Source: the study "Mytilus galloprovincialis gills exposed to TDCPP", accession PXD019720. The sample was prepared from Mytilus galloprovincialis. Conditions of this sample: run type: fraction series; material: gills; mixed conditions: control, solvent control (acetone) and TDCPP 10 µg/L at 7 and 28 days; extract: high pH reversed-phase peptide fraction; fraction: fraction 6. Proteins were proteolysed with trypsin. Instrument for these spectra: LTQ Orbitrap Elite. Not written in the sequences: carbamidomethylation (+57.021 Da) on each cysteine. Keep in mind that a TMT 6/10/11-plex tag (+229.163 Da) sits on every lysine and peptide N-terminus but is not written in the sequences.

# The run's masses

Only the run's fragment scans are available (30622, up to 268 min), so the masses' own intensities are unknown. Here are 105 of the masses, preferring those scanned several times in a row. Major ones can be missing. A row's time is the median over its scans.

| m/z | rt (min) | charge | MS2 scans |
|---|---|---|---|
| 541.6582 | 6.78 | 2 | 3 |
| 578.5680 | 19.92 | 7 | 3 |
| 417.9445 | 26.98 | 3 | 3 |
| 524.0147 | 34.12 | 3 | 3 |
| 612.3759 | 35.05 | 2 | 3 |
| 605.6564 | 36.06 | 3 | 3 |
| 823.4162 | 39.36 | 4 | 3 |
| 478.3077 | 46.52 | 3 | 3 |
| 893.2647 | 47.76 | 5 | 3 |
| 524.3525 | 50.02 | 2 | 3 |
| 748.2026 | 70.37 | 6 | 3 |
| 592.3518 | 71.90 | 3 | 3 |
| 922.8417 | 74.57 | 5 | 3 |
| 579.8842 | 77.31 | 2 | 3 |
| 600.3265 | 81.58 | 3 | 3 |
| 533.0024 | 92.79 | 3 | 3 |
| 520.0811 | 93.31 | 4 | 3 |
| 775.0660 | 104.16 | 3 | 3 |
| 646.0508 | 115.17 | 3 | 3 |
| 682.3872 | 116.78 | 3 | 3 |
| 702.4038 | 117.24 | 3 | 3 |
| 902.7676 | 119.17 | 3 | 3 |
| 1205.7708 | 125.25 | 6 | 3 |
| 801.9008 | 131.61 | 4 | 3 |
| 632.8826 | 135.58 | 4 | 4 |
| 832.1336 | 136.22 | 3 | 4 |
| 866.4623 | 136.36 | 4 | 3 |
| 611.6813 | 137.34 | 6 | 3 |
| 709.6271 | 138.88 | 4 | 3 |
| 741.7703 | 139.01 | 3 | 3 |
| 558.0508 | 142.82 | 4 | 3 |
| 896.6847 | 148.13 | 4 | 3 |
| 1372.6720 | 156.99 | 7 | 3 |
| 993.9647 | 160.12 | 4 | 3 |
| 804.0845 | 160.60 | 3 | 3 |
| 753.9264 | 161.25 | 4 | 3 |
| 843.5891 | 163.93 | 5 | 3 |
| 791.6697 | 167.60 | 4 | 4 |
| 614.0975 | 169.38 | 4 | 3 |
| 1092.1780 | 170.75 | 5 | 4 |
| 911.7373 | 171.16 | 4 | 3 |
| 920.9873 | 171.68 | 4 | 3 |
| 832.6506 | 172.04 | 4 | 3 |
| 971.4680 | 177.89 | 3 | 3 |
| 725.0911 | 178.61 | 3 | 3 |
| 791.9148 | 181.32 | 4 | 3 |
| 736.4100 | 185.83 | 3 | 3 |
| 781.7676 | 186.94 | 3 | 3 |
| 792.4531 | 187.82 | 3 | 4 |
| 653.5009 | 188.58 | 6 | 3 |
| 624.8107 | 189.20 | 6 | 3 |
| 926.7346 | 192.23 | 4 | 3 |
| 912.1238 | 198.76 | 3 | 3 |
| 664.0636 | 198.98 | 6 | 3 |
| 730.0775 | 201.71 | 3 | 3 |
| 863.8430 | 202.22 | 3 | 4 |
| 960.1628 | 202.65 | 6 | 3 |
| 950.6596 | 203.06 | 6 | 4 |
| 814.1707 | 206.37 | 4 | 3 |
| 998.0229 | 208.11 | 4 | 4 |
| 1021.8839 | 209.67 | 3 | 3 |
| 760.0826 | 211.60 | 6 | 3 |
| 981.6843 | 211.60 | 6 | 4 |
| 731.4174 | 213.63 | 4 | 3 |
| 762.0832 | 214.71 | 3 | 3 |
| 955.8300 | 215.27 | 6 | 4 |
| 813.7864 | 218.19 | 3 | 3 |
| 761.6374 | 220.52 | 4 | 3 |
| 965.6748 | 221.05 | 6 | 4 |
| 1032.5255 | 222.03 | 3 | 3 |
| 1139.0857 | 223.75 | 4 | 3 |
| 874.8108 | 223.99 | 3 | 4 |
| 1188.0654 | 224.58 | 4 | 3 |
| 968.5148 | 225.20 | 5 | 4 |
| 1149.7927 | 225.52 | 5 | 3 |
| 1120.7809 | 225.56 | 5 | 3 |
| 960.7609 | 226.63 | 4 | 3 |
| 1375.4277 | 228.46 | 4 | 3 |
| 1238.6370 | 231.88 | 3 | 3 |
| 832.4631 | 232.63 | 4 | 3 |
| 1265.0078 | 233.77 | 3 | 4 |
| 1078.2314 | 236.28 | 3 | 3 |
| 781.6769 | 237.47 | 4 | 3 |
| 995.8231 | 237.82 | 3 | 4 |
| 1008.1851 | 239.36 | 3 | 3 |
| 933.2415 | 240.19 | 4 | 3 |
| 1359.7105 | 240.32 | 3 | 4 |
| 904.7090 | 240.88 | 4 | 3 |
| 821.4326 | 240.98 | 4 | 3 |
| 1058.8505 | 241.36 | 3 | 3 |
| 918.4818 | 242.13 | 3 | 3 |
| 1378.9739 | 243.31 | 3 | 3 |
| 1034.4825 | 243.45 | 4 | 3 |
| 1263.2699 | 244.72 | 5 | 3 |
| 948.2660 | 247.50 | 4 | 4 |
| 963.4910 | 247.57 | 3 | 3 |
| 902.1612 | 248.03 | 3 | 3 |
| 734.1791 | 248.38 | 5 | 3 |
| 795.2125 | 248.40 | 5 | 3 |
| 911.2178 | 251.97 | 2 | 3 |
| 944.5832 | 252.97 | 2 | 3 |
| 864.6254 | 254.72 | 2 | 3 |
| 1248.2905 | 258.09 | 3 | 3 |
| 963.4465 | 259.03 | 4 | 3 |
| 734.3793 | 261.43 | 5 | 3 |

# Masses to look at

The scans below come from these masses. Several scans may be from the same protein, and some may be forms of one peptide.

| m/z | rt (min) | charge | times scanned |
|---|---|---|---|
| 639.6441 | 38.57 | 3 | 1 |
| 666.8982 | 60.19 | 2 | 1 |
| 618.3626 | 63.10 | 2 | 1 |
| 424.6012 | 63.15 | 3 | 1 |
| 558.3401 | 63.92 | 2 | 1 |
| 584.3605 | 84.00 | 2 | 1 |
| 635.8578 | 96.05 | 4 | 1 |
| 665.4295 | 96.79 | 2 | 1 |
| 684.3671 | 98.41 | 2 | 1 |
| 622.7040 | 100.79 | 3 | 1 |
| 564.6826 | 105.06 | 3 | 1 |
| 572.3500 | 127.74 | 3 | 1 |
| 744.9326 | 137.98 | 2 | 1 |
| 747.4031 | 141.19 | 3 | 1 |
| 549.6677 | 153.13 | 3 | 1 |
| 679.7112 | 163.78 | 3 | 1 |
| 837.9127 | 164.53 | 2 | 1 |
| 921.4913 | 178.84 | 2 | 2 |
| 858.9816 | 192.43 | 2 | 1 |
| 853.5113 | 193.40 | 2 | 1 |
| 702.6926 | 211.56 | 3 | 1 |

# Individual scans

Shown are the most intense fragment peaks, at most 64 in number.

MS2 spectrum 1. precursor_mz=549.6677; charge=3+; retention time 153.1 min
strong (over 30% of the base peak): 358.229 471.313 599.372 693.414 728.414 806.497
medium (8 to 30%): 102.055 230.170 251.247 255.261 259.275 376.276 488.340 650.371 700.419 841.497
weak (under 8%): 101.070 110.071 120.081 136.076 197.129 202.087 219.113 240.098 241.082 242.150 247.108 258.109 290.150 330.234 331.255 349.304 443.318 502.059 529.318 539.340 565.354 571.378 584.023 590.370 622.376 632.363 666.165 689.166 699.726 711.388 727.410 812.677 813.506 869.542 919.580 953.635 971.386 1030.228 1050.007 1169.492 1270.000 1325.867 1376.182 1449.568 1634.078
Best hit: QIQEIIAT(-h2o)YK
Conf.: probable, 90%
Fragment annotation: 376.276: y1, 539.340: y2, 622.376: y3, 693.414: y4, 806.497: y5, 919.580: y6, 358.229: b1, 471.313: b2, 599.372: b3, 728.414: b4, 841.497: b5, 711.388: b4-17, 330.234: a1, 443.318: a2, 571.378: a3, 700.419: a4, 813.506: a5, 219.113: int. T(-h2o)Y-28, 240.098: int. QE-18, 242.150: int. IQ, 247.108: int. T(-h2o)Y, 258.109: int. QE, 101.070: imm(Q), 102.055: imm(E), 136.076: imm(Y), 230.170: whole tag

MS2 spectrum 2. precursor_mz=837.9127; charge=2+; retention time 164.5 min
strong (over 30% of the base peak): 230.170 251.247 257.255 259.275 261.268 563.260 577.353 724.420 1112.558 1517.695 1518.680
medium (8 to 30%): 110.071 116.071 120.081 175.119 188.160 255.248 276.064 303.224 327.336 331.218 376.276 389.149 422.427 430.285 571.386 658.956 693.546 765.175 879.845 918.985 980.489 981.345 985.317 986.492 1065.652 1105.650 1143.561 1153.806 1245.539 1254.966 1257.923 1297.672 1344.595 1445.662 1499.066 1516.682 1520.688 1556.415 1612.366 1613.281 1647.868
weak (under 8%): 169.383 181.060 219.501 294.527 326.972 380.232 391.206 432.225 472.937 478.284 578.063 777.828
Best hit: TVFFLCDMQER
Conf.: confident, 99%
Fragment annotation: 175.119: y1, 432.225: y3, 563.260: y4, 1245.539: y9, 1344.595: y10, 331.218: b1, 430.285: b2, 577.353: b3, 724.420: b4, 1112.558: b7, 303.224: a1, 389.149: int. LCD, 120.081: imm(F), 230.170: whole tag

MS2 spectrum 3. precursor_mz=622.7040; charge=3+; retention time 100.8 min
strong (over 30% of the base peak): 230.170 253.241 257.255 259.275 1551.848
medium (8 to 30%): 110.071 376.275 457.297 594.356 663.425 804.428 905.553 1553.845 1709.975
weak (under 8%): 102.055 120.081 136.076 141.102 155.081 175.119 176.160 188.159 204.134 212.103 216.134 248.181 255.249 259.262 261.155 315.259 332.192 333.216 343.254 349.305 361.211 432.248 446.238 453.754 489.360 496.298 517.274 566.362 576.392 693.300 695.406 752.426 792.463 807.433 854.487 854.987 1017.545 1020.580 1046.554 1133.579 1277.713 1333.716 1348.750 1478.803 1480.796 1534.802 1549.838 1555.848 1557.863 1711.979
Best hit: MAGKDIESSIK
Conf.: probable, 90%
Fragment annotation: 376.275: y1, 489.360: y2, 576.392: y3, 663.425: y4, 792.463: y5, 905.553: y6, 1020.580: y7, 361.211: b1, 432.248: b2, 333.216: a1, 102.055: imm(E), 230.170: whole tag

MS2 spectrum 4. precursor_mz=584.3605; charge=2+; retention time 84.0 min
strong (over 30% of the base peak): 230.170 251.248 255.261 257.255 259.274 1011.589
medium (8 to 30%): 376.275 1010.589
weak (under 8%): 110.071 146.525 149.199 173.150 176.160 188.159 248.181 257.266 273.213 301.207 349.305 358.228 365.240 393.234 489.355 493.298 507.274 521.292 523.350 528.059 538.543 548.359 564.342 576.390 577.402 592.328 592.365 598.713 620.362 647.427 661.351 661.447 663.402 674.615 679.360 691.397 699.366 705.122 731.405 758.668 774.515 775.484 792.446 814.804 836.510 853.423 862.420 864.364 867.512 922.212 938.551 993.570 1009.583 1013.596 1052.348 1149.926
Best hit: AGYASLK
Conf.: probable, 90%
Fragment annotation: 376.275: y1, 489.355: y2, 576.390: y3, 647.427: y4, 867.512: y6, 301.207: b1, 358.228: b2, 521.292: b3, 592.328: b4, 679.360: b5, 792.446: b6, 661.351: b5-18, 273.213: a1, 493.298: a3, 230.170: whole tag

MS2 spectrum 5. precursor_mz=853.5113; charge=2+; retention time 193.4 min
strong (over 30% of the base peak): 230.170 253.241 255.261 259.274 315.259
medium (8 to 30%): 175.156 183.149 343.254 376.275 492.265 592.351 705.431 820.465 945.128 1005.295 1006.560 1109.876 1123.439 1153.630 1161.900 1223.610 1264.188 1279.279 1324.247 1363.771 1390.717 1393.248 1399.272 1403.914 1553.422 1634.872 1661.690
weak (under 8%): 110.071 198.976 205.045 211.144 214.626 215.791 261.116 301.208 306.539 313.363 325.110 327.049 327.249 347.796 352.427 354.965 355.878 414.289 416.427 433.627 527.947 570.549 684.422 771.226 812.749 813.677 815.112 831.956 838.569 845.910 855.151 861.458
Best hit: IPIFSVDLTDK
Conf.: confident, 99%
Fragment annotation: 376.275: y1, 592.351: y3, 705.431: y4, 820.465: y5, 1006.560: y7, 1153.630: y8, 1363.771: y10, 343.254: b1, 315.259: a1, 230.170: whole tag

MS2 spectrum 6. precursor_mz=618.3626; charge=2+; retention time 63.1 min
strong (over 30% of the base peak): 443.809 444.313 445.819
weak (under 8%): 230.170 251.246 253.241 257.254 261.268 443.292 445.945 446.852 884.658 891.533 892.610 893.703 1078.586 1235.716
Best hit: GQVSMQK
Conf.: possible, 60%
Fragment annotation: 1235.716: p, 230.170: whole tag

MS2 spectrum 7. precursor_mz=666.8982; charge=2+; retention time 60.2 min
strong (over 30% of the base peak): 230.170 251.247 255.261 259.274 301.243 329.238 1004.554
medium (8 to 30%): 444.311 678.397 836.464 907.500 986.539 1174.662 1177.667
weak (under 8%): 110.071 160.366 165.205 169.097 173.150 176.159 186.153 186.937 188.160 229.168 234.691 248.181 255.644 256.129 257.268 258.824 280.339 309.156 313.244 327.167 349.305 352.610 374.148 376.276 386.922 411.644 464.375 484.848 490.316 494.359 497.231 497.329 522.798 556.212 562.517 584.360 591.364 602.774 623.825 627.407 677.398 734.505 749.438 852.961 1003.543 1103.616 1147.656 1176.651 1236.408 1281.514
Best hit: VPASASTNK
Conf.: confident, 99%
Fragment annotation: 376.276: y1, 490.316: y2, 591.364: y3, 678.397: y4, 749.438: y5, 836.464: y6, 907.500: y7, 1004.554: y8, 329.238: b1, 497.329: b3, 584.360: b4, 986.539: y8-18, 301.243: a1, 256.129: int. PAS, 327.167: int. PASA, 230.170: whole tag

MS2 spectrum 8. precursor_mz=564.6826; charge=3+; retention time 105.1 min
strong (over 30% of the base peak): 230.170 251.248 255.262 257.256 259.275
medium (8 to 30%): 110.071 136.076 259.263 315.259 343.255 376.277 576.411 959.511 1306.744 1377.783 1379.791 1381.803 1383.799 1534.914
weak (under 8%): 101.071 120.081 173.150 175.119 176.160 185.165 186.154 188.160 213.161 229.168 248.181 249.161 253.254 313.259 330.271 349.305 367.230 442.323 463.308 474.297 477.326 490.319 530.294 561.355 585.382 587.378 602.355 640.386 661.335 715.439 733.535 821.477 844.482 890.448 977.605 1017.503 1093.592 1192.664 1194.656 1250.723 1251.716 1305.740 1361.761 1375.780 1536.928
Best hit: LVCLEDKK
Conf.: probable, 90%
Fragment annotation: 376.277: y1, 733.535: y2, 977.605: y4, 1250.723: y6, 343.255: b1, 442.323: b2, 602.355: b3, 715.439: b4, 844.482: b5, 959.511: b6, 315.259: a1, 230.170: whole tag, 1251.716: y6 isotope

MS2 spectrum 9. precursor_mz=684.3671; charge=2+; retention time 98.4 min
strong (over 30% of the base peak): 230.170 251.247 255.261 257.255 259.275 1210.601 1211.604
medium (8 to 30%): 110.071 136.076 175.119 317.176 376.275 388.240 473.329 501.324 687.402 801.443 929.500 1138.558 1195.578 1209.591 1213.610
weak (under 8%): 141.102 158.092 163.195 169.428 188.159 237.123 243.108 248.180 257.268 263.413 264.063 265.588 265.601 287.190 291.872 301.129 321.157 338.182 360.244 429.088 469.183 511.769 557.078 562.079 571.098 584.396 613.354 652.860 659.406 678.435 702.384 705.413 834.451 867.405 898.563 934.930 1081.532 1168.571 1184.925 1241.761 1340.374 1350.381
Best hit: GTIWNQTYR
Conf.: confident, 99%
Fragment annotation: 175.119: y1, 338.182: y2, 867.405: y6, 1081.532: y8, 287.190: b1, 388.240: b2, 501.324: b3, 687.402: b4, 801.443: b5, 929.500: b6, 158.092: y1-17, 321.157: y2-17, 360.244: a2, 473.329: a3, 659.406: a4, 136.076: imm(Y), 230.170: whole tag

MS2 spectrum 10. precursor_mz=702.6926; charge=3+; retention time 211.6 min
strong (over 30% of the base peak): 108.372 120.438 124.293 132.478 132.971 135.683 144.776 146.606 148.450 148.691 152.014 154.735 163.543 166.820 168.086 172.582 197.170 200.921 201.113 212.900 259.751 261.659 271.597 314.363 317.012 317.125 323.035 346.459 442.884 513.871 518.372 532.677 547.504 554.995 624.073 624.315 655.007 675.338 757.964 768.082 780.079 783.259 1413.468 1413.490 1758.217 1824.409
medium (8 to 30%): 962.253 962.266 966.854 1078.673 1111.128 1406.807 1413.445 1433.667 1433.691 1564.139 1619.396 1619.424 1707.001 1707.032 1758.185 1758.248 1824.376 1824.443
Best hit: unassigned

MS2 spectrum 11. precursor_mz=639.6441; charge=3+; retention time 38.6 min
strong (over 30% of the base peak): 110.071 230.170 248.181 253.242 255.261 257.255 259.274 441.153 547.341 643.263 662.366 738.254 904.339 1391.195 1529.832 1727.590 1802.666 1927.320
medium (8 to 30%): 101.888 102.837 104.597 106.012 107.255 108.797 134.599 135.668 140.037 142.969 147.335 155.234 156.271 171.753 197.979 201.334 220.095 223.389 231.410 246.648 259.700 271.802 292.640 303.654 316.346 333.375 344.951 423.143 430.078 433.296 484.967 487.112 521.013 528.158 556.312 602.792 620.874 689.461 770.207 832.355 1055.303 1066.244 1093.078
Best hit: none found

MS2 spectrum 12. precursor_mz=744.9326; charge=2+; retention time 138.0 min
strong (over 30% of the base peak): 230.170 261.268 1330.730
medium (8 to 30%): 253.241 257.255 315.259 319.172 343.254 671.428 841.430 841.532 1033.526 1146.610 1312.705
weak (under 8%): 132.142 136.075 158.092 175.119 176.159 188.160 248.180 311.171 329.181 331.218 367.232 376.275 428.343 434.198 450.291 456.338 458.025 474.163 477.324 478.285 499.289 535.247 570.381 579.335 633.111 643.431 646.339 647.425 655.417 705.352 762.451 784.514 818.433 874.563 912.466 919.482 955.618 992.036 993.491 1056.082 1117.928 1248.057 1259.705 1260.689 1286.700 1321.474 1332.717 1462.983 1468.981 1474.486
Best hit: TFTFDAVTK as its M+1 isotope
Conf.: probable, 90%
Fragment annotation: 376.275: y1, 477.324: y2, 647.425: y4, 762.451: y5, 331.218: b1, 478.285: b2, 579.335: b3, 841.430: b5, 912.466: b6, 450.291: a2, 230.170: whole tag

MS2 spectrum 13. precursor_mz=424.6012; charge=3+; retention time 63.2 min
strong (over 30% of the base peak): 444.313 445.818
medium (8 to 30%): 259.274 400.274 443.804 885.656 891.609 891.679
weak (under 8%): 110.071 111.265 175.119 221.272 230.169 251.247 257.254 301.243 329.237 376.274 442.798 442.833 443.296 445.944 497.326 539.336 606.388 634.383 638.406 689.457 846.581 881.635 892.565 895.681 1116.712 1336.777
Best hit: VAPHVYK
Conf.: probable, 90%
Fragment annotation: 376.274: y1, 539.336: y2, 638.406: y3, 329.237: b1, 400.274: b2, 497.326: b3, 634.383: b4, 301.243: a1, 606.388: a4, 110.071: imm(H), 230.169: whole tag

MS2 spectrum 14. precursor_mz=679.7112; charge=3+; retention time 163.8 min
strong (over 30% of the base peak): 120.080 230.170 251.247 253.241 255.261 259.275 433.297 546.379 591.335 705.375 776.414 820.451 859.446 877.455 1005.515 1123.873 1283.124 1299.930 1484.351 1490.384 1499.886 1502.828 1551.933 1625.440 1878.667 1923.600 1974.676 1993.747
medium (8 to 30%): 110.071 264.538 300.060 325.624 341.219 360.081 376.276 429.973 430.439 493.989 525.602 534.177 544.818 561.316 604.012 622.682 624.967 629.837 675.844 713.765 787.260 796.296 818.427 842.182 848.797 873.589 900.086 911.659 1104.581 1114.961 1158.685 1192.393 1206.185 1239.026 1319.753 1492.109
Best hit: FVDNATQVINCIGK
Conf.: confident, 99%
Fragment annotation: 376.276: y1, 433.297: y2, 546.379: y3, 820.451: y5, 591.335: b3, 705.375: b4, 776.414: b5, 877.455: b6, 1005.515: b7, 1104.581: b8, 859.446: b6-18, 341.219: int. QVI, 120.080: imm(F), 230.170: whole tag

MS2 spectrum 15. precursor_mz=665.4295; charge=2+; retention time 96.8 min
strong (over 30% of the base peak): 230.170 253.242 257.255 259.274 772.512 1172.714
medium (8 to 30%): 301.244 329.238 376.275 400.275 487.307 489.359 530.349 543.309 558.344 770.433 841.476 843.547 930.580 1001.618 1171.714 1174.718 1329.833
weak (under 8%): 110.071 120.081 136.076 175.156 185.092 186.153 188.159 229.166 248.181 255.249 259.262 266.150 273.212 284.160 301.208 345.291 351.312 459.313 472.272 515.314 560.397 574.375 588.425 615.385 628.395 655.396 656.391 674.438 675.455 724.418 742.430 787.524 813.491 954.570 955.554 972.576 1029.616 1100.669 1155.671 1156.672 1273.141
Best hit: VASAPSVIK
Conf.: confident, 99%
Fragment annotation: 376.275: y1, 489.359: y2, 588.425: y3, 675.455: y4, 772.512: y5, 843.547: y6, 930.580: y7, 1001.618: y8, 329.238: b1, 400.275: b2, 487.307: b3, 558.344: b4, 655.396: b5, 742.430: b6, 724.418: b6-18, 301.244: a1, 459.313: a3, 530.349: a4, 266.150: int. PSV-18, 284.160: int. PSV, 230.170: whole tag
Likely also present: AGGGALNALK [z=2] - 472.272: b4, 543.309: b5, 560.397: y3, 656.391: b6, 674.438: y4, 770.433: b7, 787.524: y5, 841.476: b8

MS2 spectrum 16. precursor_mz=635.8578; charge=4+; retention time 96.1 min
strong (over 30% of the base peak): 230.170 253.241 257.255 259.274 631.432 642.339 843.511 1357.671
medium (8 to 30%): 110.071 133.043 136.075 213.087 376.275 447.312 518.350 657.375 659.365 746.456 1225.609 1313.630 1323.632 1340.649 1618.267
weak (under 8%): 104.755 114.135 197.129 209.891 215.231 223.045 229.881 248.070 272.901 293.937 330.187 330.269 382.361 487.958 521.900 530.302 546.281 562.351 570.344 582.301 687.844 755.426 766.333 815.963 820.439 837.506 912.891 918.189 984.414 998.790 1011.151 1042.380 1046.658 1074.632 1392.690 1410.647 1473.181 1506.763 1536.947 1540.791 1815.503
Best hit: RTGDIASCYSKPDLAAK
Conf.: confident, 99%
Fragment annotation: 376.275: y1, 447.312: y2, 518.350: y3, 631.432: y4, 746.456: y5, 843.511: y6, 659.365: b4, 330.187: b4^2+, 1340.649: b10, 642.339: b4-17, 755.426: b5-17, 1323.632: b10-17, 570.344: int. KPD, 657.375: int. SKPD, 133.043: imm(C(cam)), 136.075: imm(Y), 230.170: whole tag

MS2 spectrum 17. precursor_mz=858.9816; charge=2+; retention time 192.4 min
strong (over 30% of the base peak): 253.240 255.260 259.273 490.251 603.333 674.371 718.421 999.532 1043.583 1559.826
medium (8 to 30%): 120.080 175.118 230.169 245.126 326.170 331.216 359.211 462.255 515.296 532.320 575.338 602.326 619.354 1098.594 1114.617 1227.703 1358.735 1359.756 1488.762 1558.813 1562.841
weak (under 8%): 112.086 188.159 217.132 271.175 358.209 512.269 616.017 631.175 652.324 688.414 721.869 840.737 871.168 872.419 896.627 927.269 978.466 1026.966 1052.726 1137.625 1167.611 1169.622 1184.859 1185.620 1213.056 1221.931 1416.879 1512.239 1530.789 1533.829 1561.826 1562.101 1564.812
Best hit: EMLAPLDVSPFIR
Conf.: confident, 99%
Fragment annotation: 175.118: y1, 532.320: y4, 619.354: y5, 718.421: y6, 1043.583: y9, 1114.617: y10, 1227.703: y11, 1358.735: y12, 359.211: b1, 490.251: b2, 603.333: b3, 674.371: b4, 999.532: b7, 1098.594: b8, 271.175: y2-17, 515.296: y4-17, 602.326: y5-17, 1167.611: b9-18, 331.216: a1, 462.255: a2, 575.338: a3, 217.132: int. PF-28, 245.126: int. PF, 326.170: int. PLD, 358.209: int. PFI, 512.269: int. PLDVS, 112.086: imm(R-17), 120.080: imm(F), 230.169: whole tag

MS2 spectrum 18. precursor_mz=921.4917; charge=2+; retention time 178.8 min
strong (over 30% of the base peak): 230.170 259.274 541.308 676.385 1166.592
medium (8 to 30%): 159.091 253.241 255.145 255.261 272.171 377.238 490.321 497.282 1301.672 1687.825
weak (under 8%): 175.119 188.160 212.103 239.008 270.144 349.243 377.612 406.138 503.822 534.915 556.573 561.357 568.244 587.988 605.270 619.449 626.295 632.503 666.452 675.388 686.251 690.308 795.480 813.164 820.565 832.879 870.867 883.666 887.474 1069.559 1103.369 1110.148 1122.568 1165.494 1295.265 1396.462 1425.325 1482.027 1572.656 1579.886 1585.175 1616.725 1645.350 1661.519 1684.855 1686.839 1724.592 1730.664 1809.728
Best hit: FIADPNLWDPATPR
Conf.: confident, 99%
Fragment annotation: 175.119: y1, 272.171: y2, 541.308: y5, 1166.592: y10, 377.238: b1, 490.321: b2, 561.357: b3, 676.385: b4, 887.474: b6, 1301.672: b9, 255.145: y2-17, 349.243: a1, 212.103: int. PN, 270.144: int. PAT, 626.295: int. PNLWD, 159.091: imm(W), 230.170: whole tag

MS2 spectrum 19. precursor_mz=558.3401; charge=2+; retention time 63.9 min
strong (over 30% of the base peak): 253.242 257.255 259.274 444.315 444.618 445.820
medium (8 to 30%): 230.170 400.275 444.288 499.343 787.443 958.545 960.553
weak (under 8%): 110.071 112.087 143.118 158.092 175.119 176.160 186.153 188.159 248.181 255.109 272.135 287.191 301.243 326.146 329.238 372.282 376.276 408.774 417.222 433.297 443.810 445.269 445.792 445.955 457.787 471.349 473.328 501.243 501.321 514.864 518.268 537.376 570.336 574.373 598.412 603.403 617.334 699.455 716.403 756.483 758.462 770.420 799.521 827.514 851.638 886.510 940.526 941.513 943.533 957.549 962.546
Best hit: VAVVTGANR
Conf.: confident, 99%
Fragment annotation: 175.119: y1, 417.222: y4, 518.268: y5, 617.334: y6, 716.403: y7, 787.443: y8, 329.238: b1, 400.275: b2, 499.343: b3, 598.412: b4, 699.455: b5, 756.483: b6, 827.514: b7, 158.092: y1-17, 272.135: y2-17, 501.243: y5-17, 770.420: y8-17, 301.243: a1, 372.282: a2, 471.349: a3, 799.521: a7, 112.087: imm(R-17), 230.170: whole tag

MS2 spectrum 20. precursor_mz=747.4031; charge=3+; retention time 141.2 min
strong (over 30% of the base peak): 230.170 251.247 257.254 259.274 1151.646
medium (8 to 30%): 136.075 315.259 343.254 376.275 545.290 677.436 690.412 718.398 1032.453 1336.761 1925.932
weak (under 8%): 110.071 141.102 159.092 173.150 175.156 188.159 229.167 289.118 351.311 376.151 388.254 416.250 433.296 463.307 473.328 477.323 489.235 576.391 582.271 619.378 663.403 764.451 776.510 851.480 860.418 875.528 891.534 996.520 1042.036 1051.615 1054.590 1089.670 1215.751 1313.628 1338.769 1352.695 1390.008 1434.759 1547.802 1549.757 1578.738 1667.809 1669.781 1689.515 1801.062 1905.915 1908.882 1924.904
Best hit: WEWEGDKSTWTK
Conf.: probable, 90%
Fragment annotation: 376.275: y1, 477.323: y2, 663.403: y3, 764.451: y4, 851.480: y5, 416.250: b1, 545.290: b2, 860.418: b4, 1032.453: b6, 388.254: a1, 159.092: imm(W), 230.170: whole tag

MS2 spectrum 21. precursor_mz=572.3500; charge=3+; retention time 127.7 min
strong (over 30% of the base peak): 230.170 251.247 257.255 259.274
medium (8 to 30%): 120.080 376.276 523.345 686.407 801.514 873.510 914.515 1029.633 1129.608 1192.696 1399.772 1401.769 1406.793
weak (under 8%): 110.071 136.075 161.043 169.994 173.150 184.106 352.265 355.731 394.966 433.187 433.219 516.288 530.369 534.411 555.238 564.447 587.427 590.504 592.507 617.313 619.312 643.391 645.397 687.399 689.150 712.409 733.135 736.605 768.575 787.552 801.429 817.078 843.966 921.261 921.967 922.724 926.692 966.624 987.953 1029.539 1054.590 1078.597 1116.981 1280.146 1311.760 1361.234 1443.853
Best hit: KVDLDYFK
Conf.: confident, 99%
Fragment annotation: 376.276: y1, 523.345: y2, 686.407: y3, 801.429: y4, 914.515: y5, 1029.539: y6, 587.427: b1, 801.514: b3, 1029.633: b5, 1192.696: b6, 120.080: imm(F), 136.075: imm(Y), 230.170: whole tag

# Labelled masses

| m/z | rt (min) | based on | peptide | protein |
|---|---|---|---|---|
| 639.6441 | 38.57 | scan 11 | unknown | - |
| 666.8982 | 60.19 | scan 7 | VPASASTNK | Androglobin (A0A8B6EPP0) |
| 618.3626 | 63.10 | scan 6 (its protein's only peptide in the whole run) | GQVSMQK (uncertain) | Microfibrillar-associated protein 1 (A0A8B6GF71), if the peptide is right (rests on one peptide) |
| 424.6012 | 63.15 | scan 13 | VAPHVYK | Androglobin (A0A8B6EPP0) |
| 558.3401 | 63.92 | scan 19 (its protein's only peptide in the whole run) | VAVVTGANR | Carbonyl reductase 1 (A0A8B6G7I2) (rests on one peptide) |
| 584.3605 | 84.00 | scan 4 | AGYASLK | Poly [ADP-ribose] polymerase (A0A8B6HEG2) |
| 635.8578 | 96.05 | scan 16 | RTGDIASCYSKPDLAAK | UDP-glucose 4-epimerase (A0A8B6EYS4) |
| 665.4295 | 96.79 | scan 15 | VASAPSVIK | 60S ribosomal protein L7a (A0A8B6FKT0) |
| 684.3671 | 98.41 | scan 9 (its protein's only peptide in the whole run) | GTIWNQTYR | Uncharacterized protein (A0A8B6BKC2) (rests on one peptide) |
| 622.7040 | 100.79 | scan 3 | MAGKDIESSIK | Annexin (A0A8B6CAA6) |
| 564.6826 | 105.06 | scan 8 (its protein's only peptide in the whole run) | LVCLEDKK | Uncharacterized protein (A0A8B6H5A1) (rests on one peptide) |
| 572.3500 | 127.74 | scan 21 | KVDLDYFK | EF-hand domain-containing protein (A0A8B6D2T9) |
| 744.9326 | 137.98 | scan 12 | TFTFDAVTK as its M+1 isotope | Androglobin (A0A8B6EPP0) |
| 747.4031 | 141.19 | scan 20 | WEWEGDKSTWTK | Poly [ADP-ribose] polymerase (A0A8B6HEG2) |
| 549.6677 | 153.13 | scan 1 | QIQEIIAT(-h2o)YK | a variant or close relative of Annexin (A0A8B6CAA6) |
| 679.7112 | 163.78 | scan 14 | FVDNATQVINCIGK | Androglobin (A0A8B6EPP0) |
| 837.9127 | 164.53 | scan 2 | TVFFLCDMQER | DNA helicase MCM9 (A0A8B6C0A4) |
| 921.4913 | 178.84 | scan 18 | FIADPNLWDPATPR | Doublecortin domain-containing protein (A0A8B6DSZ8) |
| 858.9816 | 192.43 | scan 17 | EMLAPLDVSPFIR | Androglobin (A0A8B6EPP0) |
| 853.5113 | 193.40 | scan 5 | IPIFSVDLTDK | UDP-glucose 4-epimerase (A0A8B6EYS4) |
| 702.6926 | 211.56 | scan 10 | unknown | - |

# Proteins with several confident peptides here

- Scans 1 and 3: 2 peptides of Annexin (MGAL_10B077544, A0A8B6CAA6) or of its close relatives.
- Scans 4 and 20: 2 peptides of Poly [ADP-ribose] polymerase (MGAL_10B064142, A0A8B6HEG2). These scans cover residues 36-47 and 437-443 of its 745 residues.
- Scans 5 and 16: 2 peptides of UDP-glucose 4-epimerase (MGAL_10B002216, A0A8B6EYS4). These scans cover residues 83-93 and 323-339 of its 374 residues.
- Scans 7, 12, 13, 14 and 17: 5 peptides of Androglobin (MGAL_10B065436, A0A8B6EPP0). These scans cover residues 925-938, 1004-1012, 1214-1220, 1466-1474 and 1620-1632 of its 1760 residues.